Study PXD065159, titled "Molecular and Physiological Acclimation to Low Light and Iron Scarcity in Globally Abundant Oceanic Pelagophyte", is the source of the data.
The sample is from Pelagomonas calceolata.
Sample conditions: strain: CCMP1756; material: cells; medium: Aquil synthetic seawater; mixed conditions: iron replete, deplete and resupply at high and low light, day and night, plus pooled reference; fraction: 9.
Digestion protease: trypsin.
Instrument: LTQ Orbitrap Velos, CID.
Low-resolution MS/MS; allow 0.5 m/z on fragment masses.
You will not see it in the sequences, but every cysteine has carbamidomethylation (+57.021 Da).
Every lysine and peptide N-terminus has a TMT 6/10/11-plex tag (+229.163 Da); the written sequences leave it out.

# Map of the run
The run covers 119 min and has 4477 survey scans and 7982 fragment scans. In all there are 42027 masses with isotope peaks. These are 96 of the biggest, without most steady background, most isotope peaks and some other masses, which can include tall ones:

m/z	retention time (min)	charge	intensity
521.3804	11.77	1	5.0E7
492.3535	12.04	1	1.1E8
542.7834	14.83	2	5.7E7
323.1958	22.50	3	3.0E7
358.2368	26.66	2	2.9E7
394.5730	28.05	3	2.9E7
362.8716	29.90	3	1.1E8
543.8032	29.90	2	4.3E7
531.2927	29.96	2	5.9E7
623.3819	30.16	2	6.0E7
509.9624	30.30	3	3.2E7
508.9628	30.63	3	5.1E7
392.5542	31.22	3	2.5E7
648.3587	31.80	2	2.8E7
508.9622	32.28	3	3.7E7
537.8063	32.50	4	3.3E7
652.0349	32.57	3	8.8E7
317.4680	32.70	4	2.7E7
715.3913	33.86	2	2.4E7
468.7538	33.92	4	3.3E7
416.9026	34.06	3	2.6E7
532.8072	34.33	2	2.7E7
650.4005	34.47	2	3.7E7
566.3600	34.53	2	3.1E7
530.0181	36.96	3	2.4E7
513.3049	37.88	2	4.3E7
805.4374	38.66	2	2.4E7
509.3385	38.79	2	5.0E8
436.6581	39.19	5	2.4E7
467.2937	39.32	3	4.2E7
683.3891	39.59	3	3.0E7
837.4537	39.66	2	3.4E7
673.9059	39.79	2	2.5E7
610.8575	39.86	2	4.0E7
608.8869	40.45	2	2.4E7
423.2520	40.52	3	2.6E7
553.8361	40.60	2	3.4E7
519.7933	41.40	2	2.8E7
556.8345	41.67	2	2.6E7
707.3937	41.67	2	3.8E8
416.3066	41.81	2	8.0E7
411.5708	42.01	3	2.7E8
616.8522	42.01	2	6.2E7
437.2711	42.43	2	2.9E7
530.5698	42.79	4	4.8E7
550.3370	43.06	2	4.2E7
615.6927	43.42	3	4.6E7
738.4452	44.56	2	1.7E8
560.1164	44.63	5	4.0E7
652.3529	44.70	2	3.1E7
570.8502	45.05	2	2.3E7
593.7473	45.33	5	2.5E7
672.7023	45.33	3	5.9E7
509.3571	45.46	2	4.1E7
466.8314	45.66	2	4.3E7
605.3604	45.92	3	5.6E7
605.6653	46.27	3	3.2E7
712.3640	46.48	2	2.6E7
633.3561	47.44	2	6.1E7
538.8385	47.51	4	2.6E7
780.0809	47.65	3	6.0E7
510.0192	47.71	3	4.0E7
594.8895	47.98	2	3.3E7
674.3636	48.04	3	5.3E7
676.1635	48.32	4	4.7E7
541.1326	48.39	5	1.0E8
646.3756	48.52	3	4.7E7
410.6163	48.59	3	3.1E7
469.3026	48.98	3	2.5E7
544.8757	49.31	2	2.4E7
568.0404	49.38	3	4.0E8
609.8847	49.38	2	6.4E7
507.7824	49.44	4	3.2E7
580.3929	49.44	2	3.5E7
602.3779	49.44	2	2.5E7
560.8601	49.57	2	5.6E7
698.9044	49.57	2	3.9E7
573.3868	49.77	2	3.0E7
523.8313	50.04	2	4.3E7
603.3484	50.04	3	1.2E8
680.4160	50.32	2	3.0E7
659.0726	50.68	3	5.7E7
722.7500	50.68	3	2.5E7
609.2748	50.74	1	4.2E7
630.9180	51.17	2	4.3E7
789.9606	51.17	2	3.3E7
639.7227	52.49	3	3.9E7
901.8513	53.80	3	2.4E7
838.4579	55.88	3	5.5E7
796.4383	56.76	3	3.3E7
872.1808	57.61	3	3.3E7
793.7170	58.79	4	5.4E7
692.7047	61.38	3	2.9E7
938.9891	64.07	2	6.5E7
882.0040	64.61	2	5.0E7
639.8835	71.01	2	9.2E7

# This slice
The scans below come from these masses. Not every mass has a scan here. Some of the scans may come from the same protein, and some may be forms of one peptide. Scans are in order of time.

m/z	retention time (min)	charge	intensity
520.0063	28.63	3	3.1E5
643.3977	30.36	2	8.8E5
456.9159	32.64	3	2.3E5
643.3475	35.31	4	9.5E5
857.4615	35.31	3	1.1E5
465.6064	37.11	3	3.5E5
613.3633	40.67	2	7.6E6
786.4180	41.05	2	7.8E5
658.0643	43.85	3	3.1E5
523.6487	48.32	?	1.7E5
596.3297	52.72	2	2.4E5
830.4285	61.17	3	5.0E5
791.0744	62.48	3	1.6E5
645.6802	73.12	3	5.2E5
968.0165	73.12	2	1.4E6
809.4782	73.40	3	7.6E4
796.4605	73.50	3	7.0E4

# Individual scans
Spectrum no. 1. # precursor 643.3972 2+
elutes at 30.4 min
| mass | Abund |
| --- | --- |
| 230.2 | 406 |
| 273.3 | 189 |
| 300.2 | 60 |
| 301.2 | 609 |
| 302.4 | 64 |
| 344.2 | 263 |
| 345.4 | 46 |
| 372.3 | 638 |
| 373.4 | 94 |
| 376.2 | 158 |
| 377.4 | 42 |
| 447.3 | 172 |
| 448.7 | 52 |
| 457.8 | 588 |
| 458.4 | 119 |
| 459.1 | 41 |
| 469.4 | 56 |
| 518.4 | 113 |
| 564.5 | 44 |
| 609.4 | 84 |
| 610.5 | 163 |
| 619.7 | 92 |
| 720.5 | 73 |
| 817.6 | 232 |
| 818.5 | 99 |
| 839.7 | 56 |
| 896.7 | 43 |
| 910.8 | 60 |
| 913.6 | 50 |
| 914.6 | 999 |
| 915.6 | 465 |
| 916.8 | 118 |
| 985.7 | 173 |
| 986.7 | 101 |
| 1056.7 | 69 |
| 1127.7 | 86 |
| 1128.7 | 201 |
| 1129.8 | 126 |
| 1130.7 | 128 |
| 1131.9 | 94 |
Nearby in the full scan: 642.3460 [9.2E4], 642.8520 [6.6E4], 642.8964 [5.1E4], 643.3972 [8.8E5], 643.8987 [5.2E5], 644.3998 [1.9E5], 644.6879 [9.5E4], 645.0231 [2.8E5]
Labelled peaks: 376.2 [y1 +K] | 447.3 [y2 +A] | 518.4 [y3 +A] | 720.5 [y5 +TT] | 817.6 [y6 +P] | 914.6 [y7 +P] | 457.8 [y7++] | 985.7 [y8 +A] | 301.2 [b1 +A] | 372.3 [b2 +A] | 469.4 [b3 +P] | 839.7 [b7] | 910.8 [b8 +A] | 896.7 [y7-H2O] | 273.3 [a1] | 344.2 [a2] | 373.4 [b2 13C] | 818.5 [y6 13C] | 915.6 [y7 13C] | 986.7 [y8 13C]
Matches:
  AAPPTTAAK (prob. 0.99)
From: Uncharacterized protein (PECAL_1P14360, A0A8J2S4I9)

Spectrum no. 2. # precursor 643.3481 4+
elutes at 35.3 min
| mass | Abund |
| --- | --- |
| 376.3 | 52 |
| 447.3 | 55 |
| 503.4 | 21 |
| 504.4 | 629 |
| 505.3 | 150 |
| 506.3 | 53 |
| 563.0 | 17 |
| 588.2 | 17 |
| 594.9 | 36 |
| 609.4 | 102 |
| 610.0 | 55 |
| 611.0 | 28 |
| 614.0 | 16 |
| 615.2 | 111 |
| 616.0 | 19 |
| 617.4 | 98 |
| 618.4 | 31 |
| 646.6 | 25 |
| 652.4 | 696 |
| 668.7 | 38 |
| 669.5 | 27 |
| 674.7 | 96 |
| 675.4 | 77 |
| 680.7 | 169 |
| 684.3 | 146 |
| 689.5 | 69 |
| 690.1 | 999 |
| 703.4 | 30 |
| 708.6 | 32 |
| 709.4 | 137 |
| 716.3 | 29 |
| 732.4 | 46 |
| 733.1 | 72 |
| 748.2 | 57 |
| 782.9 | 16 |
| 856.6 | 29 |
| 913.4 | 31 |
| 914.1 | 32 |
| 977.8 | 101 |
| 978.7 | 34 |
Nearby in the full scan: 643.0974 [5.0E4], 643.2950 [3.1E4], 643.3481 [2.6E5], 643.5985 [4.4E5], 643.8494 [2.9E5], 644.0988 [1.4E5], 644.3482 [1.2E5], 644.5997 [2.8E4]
Labelled peaks: 376.3 [y1 +K] | 447.3 [y2 +A] | 504.4 [y3 +G] | 617.4 [y4 +I] | 748.2 [b11++] | 913.4 [b14++ +CGN] | 609.4 [b14+++] | 977.8 [b15++ +Q] | 652.4 [b15+++] | 690.1 [b16+++ +I] | 618.4 [y4 13C]
Matches:
  M(+15.99)REIVHIQGGQCGNQIGAK (prob. 0.98)
From: Tubulin beta chain (PCAL00307_LOCUS15968, A0A6S8X193)

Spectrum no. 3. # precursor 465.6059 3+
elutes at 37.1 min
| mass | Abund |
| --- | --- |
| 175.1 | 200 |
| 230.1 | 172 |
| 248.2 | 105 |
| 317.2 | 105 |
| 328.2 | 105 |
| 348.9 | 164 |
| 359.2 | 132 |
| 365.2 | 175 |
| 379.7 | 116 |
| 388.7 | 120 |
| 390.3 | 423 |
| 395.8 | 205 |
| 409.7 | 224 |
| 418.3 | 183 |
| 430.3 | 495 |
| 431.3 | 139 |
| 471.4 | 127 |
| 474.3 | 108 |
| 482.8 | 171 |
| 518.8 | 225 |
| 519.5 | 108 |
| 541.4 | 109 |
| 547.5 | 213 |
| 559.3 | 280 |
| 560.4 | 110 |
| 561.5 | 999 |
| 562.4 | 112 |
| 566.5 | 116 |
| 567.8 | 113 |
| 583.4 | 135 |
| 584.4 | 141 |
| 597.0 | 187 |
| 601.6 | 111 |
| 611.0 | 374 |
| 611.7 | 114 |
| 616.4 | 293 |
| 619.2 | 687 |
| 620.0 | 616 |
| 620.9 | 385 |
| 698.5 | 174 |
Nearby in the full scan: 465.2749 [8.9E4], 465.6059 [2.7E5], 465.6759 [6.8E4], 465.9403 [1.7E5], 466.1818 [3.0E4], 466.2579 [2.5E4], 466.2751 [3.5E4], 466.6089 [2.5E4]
Labelled peaks: 175.1 [y1 +R] | 317.2 [y3 +AA] | 430.3 [y4 +I] | 559.3 [y5 +E] | 348.9 [y6++ +H] | 518.8 [y9++ +ILN] | 471.4 [b2 +QI] | 584.4 [b3 +L] | 698.5 [b4 +N] | 418.3 [b5++ +H] | 482.8 [b6++ +E] | 431.3 [y4 13C] | 560.4 [y5 13C]
Matches:
  QILNHEIAAR at M+1 (prob. 0.90)
From: Uncharacterized protein (PECAL_3P21330, A0A8J2SST1)

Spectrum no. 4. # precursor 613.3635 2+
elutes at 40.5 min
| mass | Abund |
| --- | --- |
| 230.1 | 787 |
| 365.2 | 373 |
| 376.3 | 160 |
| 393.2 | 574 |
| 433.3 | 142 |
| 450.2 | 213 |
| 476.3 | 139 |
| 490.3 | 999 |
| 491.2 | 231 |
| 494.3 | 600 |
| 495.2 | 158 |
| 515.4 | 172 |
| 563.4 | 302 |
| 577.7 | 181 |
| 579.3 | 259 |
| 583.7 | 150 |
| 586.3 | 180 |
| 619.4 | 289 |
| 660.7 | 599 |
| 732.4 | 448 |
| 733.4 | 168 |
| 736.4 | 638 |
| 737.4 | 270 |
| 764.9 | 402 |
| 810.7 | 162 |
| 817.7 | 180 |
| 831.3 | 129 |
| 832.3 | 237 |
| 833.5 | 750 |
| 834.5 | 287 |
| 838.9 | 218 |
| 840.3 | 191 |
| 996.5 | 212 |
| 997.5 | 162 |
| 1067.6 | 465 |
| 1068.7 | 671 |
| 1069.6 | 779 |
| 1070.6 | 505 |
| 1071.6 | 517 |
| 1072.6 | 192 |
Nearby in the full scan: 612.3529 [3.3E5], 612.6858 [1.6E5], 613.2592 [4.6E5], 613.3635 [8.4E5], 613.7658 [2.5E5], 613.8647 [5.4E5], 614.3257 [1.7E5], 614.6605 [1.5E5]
Labelled peaks: 376.3 [y1 +K] | 433.3 [y2 +G] | 490.3 [y3 +G] | 619.4 [y4 +E] | 732.4 [y5 +L] | 833.5 [y6 +T] | 393.2 [b1 +Y] | 494.3 [b2 +T] | 736.4 [b4 +LE] | 476.3 [b2-H2O] | 832.3 [b6-H2O] | 365.2 [a1] | 579.3 [a3] | 491.2 [y3 13C] | 495.2 [b2 13C] | 733.4 [y5 13C] | 737.4 [b4 13C] | 834.5 [y6 13C]
Matches:
  YTLEGGK (prob. 0.99)
From: Uncharacterized protein (PCAL00307_LOCUS4899, A0A7S3ZP72)

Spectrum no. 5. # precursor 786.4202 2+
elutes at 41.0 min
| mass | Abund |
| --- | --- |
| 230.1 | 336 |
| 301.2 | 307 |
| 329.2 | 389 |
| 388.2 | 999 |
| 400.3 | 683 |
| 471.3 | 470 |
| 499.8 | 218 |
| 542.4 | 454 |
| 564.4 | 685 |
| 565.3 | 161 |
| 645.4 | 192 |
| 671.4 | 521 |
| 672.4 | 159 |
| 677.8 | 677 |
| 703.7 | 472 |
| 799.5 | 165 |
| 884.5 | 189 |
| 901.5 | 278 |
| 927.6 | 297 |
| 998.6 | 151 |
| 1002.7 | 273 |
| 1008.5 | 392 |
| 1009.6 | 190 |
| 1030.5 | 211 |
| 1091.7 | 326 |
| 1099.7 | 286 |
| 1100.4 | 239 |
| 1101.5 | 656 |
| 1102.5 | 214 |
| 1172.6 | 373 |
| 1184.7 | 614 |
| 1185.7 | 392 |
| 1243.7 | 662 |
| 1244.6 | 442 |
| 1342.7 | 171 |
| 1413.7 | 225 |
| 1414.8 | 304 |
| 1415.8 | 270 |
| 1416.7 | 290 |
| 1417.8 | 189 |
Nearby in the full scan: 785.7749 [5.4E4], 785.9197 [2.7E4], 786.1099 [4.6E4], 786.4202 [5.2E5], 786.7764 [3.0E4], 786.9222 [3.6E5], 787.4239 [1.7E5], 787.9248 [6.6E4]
Labelled peaks: 388.2 [y4] | 645.4 [y7 +AAD] | 901.5 [y9 +QQ] | 1030.5 [y10 +E] | 1101.5 [y11 +A] | 1172.6 [y12 +A] | 1243.7 [y13 +A] | 329.2 [b1 +V] | 400.3 [b2 +A] | 471.3 [b3 +A] | 542.4 [b4 +A] | 671.4 [b5 +E] | 799.5 [b6 +Q] | 927.6 [b7 +Q] | 998.6 [b8 +A] | 1184.7 [b10 +AD] | 884.5 [y9-NH3] | 301.2 [a1] | 672.4 [b5 13C] | 1102.5 [y11 13C] | 1185.7 [b10 13C] | 1244.6 [y13 13C]
Matches:
  VAAAEQQAADAAAR (prob. 0.99)
From: Uncharacterized protein (PECAL_1P14360, A0A8J2S4I9)

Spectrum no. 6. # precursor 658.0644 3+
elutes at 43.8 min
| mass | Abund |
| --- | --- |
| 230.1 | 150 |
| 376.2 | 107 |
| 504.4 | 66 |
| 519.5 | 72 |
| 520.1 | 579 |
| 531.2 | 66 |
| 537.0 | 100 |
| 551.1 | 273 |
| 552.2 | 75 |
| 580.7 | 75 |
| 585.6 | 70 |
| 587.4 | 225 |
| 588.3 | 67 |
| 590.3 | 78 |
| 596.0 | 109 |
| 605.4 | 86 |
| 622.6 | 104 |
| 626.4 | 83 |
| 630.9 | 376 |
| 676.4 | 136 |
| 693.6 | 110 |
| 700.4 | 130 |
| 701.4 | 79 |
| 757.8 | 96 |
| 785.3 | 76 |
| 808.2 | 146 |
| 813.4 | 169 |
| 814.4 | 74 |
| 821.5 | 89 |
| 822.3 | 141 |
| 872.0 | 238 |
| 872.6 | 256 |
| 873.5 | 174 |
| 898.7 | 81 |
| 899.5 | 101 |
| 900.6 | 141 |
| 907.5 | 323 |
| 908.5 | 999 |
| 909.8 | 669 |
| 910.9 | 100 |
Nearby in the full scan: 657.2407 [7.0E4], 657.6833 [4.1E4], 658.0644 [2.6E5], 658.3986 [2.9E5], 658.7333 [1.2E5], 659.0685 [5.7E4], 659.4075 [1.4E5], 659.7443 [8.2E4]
Labelled peaks: 376.2 [y1 +K] | 504.4 [y2 +Q] | 605.4 [y3 +T] | 676.4 [y4 +A] | 872.6 [y6 +PV] | 580.7 [y8++ +MR] | 693.6 [y10++ +LL] | 757.8 [y11++ +Q] | 821.5 [y12++ +Q] | 587.4 [b3 +TQQ] | 700.4 [b4 +L] | 813.4 [b5 +L] | 551.1 [b7++ +MR] | 590.3 [b8-H2O++] | 588.3 [b3 13C] | 814.4 [b5 13C] | 873.5 [y6 13C]
Matches:
  TQQLLMRPVATQK (prob. 0.99)
From: Uncharacterized protein (PCAL00307_LOCUS18264, A0A7S4A3Y9)

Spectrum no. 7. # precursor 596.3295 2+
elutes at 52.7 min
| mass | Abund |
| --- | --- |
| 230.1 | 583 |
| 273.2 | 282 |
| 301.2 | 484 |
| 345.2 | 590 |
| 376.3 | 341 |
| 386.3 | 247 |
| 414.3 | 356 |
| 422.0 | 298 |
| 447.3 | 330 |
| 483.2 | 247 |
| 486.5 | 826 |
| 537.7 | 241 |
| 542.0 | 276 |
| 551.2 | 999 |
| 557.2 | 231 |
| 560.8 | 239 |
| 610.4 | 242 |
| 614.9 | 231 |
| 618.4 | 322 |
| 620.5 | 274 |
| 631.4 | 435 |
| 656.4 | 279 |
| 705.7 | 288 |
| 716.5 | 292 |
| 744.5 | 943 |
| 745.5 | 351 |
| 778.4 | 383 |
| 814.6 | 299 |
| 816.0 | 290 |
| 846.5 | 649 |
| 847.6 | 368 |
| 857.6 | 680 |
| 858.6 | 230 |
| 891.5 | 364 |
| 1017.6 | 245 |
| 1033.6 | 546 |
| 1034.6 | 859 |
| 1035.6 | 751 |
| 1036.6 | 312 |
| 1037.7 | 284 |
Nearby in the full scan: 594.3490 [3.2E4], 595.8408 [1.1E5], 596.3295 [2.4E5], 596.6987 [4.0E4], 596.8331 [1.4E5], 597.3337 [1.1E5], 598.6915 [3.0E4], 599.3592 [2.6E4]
Labelled peaks: 618.4 [y5] | 778.4 [y6 +C] | 891.5 [y7 +L] | 301.2 [b1 +A] | 414.3 [b2 +L] | 631.4 [b4 +CG] | 744.5 [b5 +L] | 857.6 [b6 +L] | 1017.6 [b7 +C] | 273.2 [a1] | 386.3 [a2] | 716.5 [a5] | 745.5 [b5 13C] | 858.6 [b6 13C]
Matches:
  ALCGLLCR (prob. 0.99)
From: Nucleolar complex protein 2 homolog (PECAL_5P24000, A0A8J2SYX8)

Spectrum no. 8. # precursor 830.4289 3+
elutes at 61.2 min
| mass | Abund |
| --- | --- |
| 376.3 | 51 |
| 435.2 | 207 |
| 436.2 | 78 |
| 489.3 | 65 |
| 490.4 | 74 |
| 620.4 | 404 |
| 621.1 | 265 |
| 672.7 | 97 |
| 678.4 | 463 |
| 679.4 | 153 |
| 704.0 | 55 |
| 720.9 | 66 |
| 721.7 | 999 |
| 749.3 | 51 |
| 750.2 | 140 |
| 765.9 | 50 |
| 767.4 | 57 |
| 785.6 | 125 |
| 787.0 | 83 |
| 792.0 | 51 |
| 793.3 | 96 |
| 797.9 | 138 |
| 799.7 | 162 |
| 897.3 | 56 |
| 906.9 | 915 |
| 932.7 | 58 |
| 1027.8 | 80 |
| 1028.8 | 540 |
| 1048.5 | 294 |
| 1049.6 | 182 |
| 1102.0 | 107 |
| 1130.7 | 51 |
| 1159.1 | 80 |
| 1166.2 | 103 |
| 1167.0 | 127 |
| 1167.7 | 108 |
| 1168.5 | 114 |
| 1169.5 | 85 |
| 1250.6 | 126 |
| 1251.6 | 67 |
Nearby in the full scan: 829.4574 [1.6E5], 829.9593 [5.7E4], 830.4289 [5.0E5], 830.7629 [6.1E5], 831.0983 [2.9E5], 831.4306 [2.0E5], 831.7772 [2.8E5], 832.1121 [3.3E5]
Labelled peaks: 435.2 [y3 +FLR] | 678.4 [y6 +AGD] | 793.3 [y7 +D] | 1048.5 [y10 +GVV] | 1250.6 [y12 +SD] | 1028.8 [y17++] | 767.4 [b5] | 721.7 [b9++] | 750.2 [b10++ +G] | 799.7 [b11++ +V] | 906.9 [b13++ +VD] | 749.3 [b5-H2O] | 620.4 [b7++ or b4-H2O] | 1102.0 [y18++ or b17++] | 436.2 [y3 13C] | 679.4 [y6 13C] | 1049.6 [y10 13C] | 1251.6 [y12 13C]
Matches:
  GFGFEKDSDGVVDAGDFLR (prob. 0.99)
From: peptidylprolyl isomerase (PECAL_5P28680, A0A8J2SR89)

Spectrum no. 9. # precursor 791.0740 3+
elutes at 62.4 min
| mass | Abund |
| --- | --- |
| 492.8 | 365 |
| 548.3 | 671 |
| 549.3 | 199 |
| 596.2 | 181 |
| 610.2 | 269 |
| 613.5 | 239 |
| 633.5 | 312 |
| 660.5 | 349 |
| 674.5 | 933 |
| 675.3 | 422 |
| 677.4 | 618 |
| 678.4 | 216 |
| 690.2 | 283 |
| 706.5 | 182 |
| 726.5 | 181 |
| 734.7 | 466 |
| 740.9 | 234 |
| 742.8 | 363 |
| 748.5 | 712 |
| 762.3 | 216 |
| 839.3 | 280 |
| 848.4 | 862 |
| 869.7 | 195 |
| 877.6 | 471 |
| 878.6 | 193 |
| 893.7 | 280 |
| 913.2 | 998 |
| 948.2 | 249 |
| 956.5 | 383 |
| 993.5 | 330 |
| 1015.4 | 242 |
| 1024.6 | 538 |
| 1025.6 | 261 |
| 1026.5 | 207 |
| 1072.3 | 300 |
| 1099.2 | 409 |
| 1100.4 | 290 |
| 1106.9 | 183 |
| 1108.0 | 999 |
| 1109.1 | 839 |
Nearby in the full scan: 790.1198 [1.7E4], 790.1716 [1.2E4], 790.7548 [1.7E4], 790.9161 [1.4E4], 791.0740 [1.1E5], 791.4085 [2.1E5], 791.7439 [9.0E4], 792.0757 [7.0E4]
Labelled peaks: 548.3 [y6] | 677.4 [y7 +E] | 877.6 [y9 +SL] | 1024.6 [y10 +F] | 893.7 [y16++] | 596.2 [y16+++] | 1015.4 [y18++ +NE] | 492.8 [b6++] | 610.2 [b8++ +SF] | 674.5 [b9++ +E] | 848.4 [b12++ +FSL] | 1099.2 [b18++] | 549.3 [y6 13C] | 678.4 [y7 13C] | 878.6 [y9 13C] | 1025.6 [y10 13C]
Matches:
  LNERLESFEFSLESASAGR (prob. 0.99)
From: Peptidase S49 domain-containing protein (PECAL_4P19360, A0A8J2SKG0)

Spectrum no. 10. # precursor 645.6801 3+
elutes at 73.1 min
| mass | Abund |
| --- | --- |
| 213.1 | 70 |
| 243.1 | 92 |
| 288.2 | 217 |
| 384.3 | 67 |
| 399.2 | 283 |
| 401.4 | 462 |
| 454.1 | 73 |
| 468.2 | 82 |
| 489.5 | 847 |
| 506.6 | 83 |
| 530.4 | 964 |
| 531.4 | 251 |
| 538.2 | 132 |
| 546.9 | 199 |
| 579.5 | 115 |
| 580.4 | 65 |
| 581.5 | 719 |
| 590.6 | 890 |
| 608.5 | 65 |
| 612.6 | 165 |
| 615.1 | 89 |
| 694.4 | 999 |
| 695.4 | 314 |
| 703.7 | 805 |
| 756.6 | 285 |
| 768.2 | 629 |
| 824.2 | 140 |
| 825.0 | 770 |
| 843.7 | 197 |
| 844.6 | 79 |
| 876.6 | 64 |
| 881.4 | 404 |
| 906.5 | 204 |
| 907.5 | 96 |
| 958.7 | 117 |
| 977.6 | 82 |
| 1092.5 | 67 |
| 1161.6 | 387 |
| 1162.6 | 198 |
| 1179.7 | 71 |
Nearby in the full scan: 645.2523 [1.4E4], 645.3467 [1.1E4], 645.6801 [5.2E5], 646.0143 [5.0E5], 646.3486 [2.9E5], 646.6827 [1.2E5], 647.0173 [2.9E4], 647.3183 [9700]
Labelled peaks: 288.2 [y2 +LR] | 401.4 [y3 +L] | 530.4 [y4 +E] | 756.6 [y6 +LI] | 843.7 [y7 +S] | 958.7 [y8 +D] | 579.5 [b3 +FTT] | 694.4 [b4 +D] | 906.5 [b6 +PD] | 977.6 [b7 +A] | 489.5 [b7++] | 1092.5 [b8 +D] | 546.9 [b8++] | 1179.7 [b9 +S] | 590.6 [b9++] | 703.7 [b11++ +LI] | 768.2 [b12++ +E] | 881.4 [b14++ +LL] | 384.3 [y3-NH3] | 506.6 [y9-H2O++] | 612.6 [y11-H2O++] | 1161.6 [b9-H2O] | 581.5 [b9-H2O++] | 531.4 [y4 13C] | 695.4 [b4 13C] | 844.6 [y7 13C] | 907.5 [b6 13C] | 1162.6 [b9-H2O 13C]
Matches:
  FTTDPDADSLIELLR (prob. 0.99)
From: Radical SAM core domain-containing protein (PCAL00307_LOCUS11122, A0A6S8URX7)

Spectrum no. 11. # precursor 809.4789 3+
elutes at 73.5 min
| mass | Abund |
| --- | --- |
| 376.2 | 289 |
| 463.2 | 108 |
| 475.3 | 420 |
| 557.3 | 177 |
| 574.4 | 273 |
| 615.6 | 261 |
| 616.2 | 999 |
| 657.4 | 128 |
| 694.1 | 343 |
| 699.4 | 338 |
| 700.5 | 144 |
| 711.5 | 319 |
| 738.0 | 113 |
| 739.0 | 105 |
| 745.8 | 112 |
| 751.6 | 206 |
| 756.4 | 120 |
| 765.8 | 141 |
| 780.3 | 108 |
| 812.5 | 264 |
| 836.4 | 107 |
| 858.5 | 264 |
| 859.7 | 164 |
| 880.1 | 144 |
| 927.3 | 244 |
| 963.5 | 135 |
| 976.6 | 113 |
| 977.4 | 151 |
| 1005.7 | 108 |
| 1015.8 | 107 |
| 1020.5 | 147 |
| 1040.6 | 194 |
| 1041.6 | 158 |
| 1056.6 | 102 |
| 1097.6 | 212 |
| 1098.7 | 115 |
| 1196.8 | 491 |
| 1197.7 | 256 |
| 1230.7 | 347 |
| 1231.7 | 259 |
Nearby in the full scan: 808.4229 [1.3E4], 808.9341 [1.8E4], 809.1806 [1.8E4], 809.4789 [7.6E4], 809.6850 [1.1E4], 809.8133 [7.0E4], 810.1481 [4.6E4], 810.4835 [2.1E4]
Labelled peaks: 376.2 [y1 +K] | 475.3 [y2 +V] | 574.4 [y3 +V] | 711.5 [y4 +H] | 858.5 [y5 +F] | 1005.7 [y6 +F] | 1230.7 [y8 +PQ] | 616.2 [y8++] | 694.1 [y10++ +GV] | 751.6 [y11++ +D] | 557.3 [b3 +LVD] | 699.4 [b5 +AA] | 812.5 [b6 +L] | 1040.6 [b8 +LD] | 1097.6 [b9 +G] | 1196.8 [b10 +V] | 976.6 [b16++] | 463.2 [y10+++ or b7++] | 700.5 [b5 13C] | 859.7 [y5 13C] | 1041.6 [b8 13C] | 1098.7 [b9 13C] | 1197.7 [b10 13C] | 1231.7 [y8 13C]
Matches:
  LVDAALLDGVPQFFHVVK (prob. 0.99)
From: Lon N-terminal domain-containing protein (PECAL_5P18140, A0A8J2X643)

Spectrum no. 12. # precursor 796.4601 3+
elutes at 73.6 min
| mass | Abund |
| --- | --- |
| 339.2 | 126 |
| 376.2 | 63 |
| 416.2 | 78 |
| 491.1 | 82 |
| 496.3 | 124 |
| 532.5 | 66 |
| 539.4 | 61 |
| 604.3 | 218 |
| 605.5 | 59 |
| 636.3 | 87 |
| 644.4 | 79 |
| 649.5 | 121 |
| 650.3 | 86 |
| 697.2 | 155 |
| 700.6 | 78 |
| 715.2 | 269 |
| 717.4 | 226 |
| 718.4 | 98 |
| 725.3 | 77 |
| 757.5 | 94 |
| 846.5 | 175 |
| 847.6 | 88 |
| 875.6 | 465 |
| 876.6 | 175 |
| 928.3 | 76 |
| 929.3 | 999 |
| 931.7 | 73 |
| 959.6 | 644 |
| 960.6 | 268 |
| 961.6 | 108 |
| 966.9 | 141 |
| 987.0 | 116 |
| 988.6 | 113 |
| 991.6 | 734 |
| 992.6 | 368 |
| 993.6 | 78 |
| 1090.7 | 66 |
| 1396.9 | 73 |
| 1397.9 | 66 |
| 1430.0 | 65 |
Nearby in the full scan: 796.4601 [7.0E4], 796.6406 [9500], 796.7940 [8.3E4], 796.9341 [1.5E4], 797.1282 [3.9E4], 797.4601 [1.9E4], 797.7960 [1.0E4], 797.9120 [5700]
Labelled peaks: 416.2 [y4] | 644.4 [y6 +LD] | 757.5 [y7 +L] | 991.6 [y9 +PH] | 496.3 [y9++] | 1090.7 [y10 +V] | 715.2 [y13++ +PQL] | 636.3 [b4] | 846.5 [b6 +PL] | 959.6 [b7 +L] | 649.5 [b10++ +PQL] | 1396.9 [b11 +V] | 929.3 [b15++] | 987.0 [b16++ +D] | 931.7 [a7] | 847.6 [b6 13C] | 960.6 [b7 13C] | 992.6 [y9 13C] | 1397.9 [b11 13C]
Matches:
  SDFGPLLPQLVPHLLDVAAR (prob. 0.90)
From: Importin N-terminal domain-containing protein (PCAL00307_LOCUS11484, A0A7S3ZW75)

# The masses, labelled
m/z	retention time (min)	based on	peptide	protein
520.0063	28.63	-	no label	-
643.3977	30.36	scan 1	AAPPTTAAK	Uncharacterized protein (A0A8J2S4I9)
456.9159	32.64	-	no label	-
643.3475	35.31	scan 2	M(+15.99)REIVHIQGGQCGNQIGAK	Tubulin beta chain (A0A6S8X193)
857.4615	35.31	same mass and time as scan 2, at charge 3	M(+15.99)REIVHIQGGQCGNQIGAK	Tubulin beta chain (A0A6S8X193)
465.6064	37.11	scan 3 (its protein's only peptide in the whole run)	QILNHEIAAR at M+1	Uncharacterized protein (A0A8J2SST1) (rests on one peptide)
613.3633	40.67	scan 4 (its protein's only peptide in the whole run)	YTLEGGK	Uncharacterized protein (A0A7S3ZP72) (rests on one peptide)
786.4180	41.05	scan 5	VAAAEQQAADAAAR	Uncharacterized protein (A0A8J2S4I9)
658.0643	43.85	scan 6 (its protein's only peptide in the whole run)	TQQLLMRPVATQK	Uncharacterized protein (A0A7S4A3Y9) (rests on one peptide)
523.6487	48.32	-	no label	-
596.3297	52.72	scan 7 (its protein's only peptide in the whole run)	ALCGLLCR	Nucleolar complex protein 2 homolog (A0A8J2SYX8) (rests on one peptide)
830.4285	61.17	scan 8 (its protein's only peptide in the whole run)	GFGFEKDSDGVVDAGDFLR	peptidylprolyl isomerase (A0A8J2SR89) (rests on one peptide)
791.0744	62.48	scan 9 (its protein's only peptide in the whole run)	LNERLESFEFSLESASAGR	Peptidase S49 domain-containing protein (A0A8J2SKG0) (rests on one peptide)
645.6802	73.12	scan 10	FTTDPDADSLIELLR	Radical SAM core domain-containing protein (A0A6S8URX7)
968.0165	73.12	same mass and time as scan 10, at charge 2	FTTDPDADSLIELLR	Radical SAM core domain-containing protein (A0A6S8URX7)
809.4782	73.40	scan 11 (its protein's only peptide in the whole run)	LVDAALLDGVPQFFHVVK	Lon N-terminal domain-containing protein (A0A8J2X643) (rests on one peptide)
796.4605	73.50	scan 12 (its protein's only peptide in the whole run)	SDFGPLLPQLVPHLLDVAAR	Importin N-terminal domain-containing protein (A0A7S3ZW75) (rests on one peptide)

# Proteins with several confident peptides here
- Scans 1 and 5: 2 peptides of Uncharacterized protein (PECAL_1P14360, A0A8J2S4I9). These scans cover residues 223-236 and 317-325 of its 717 residues.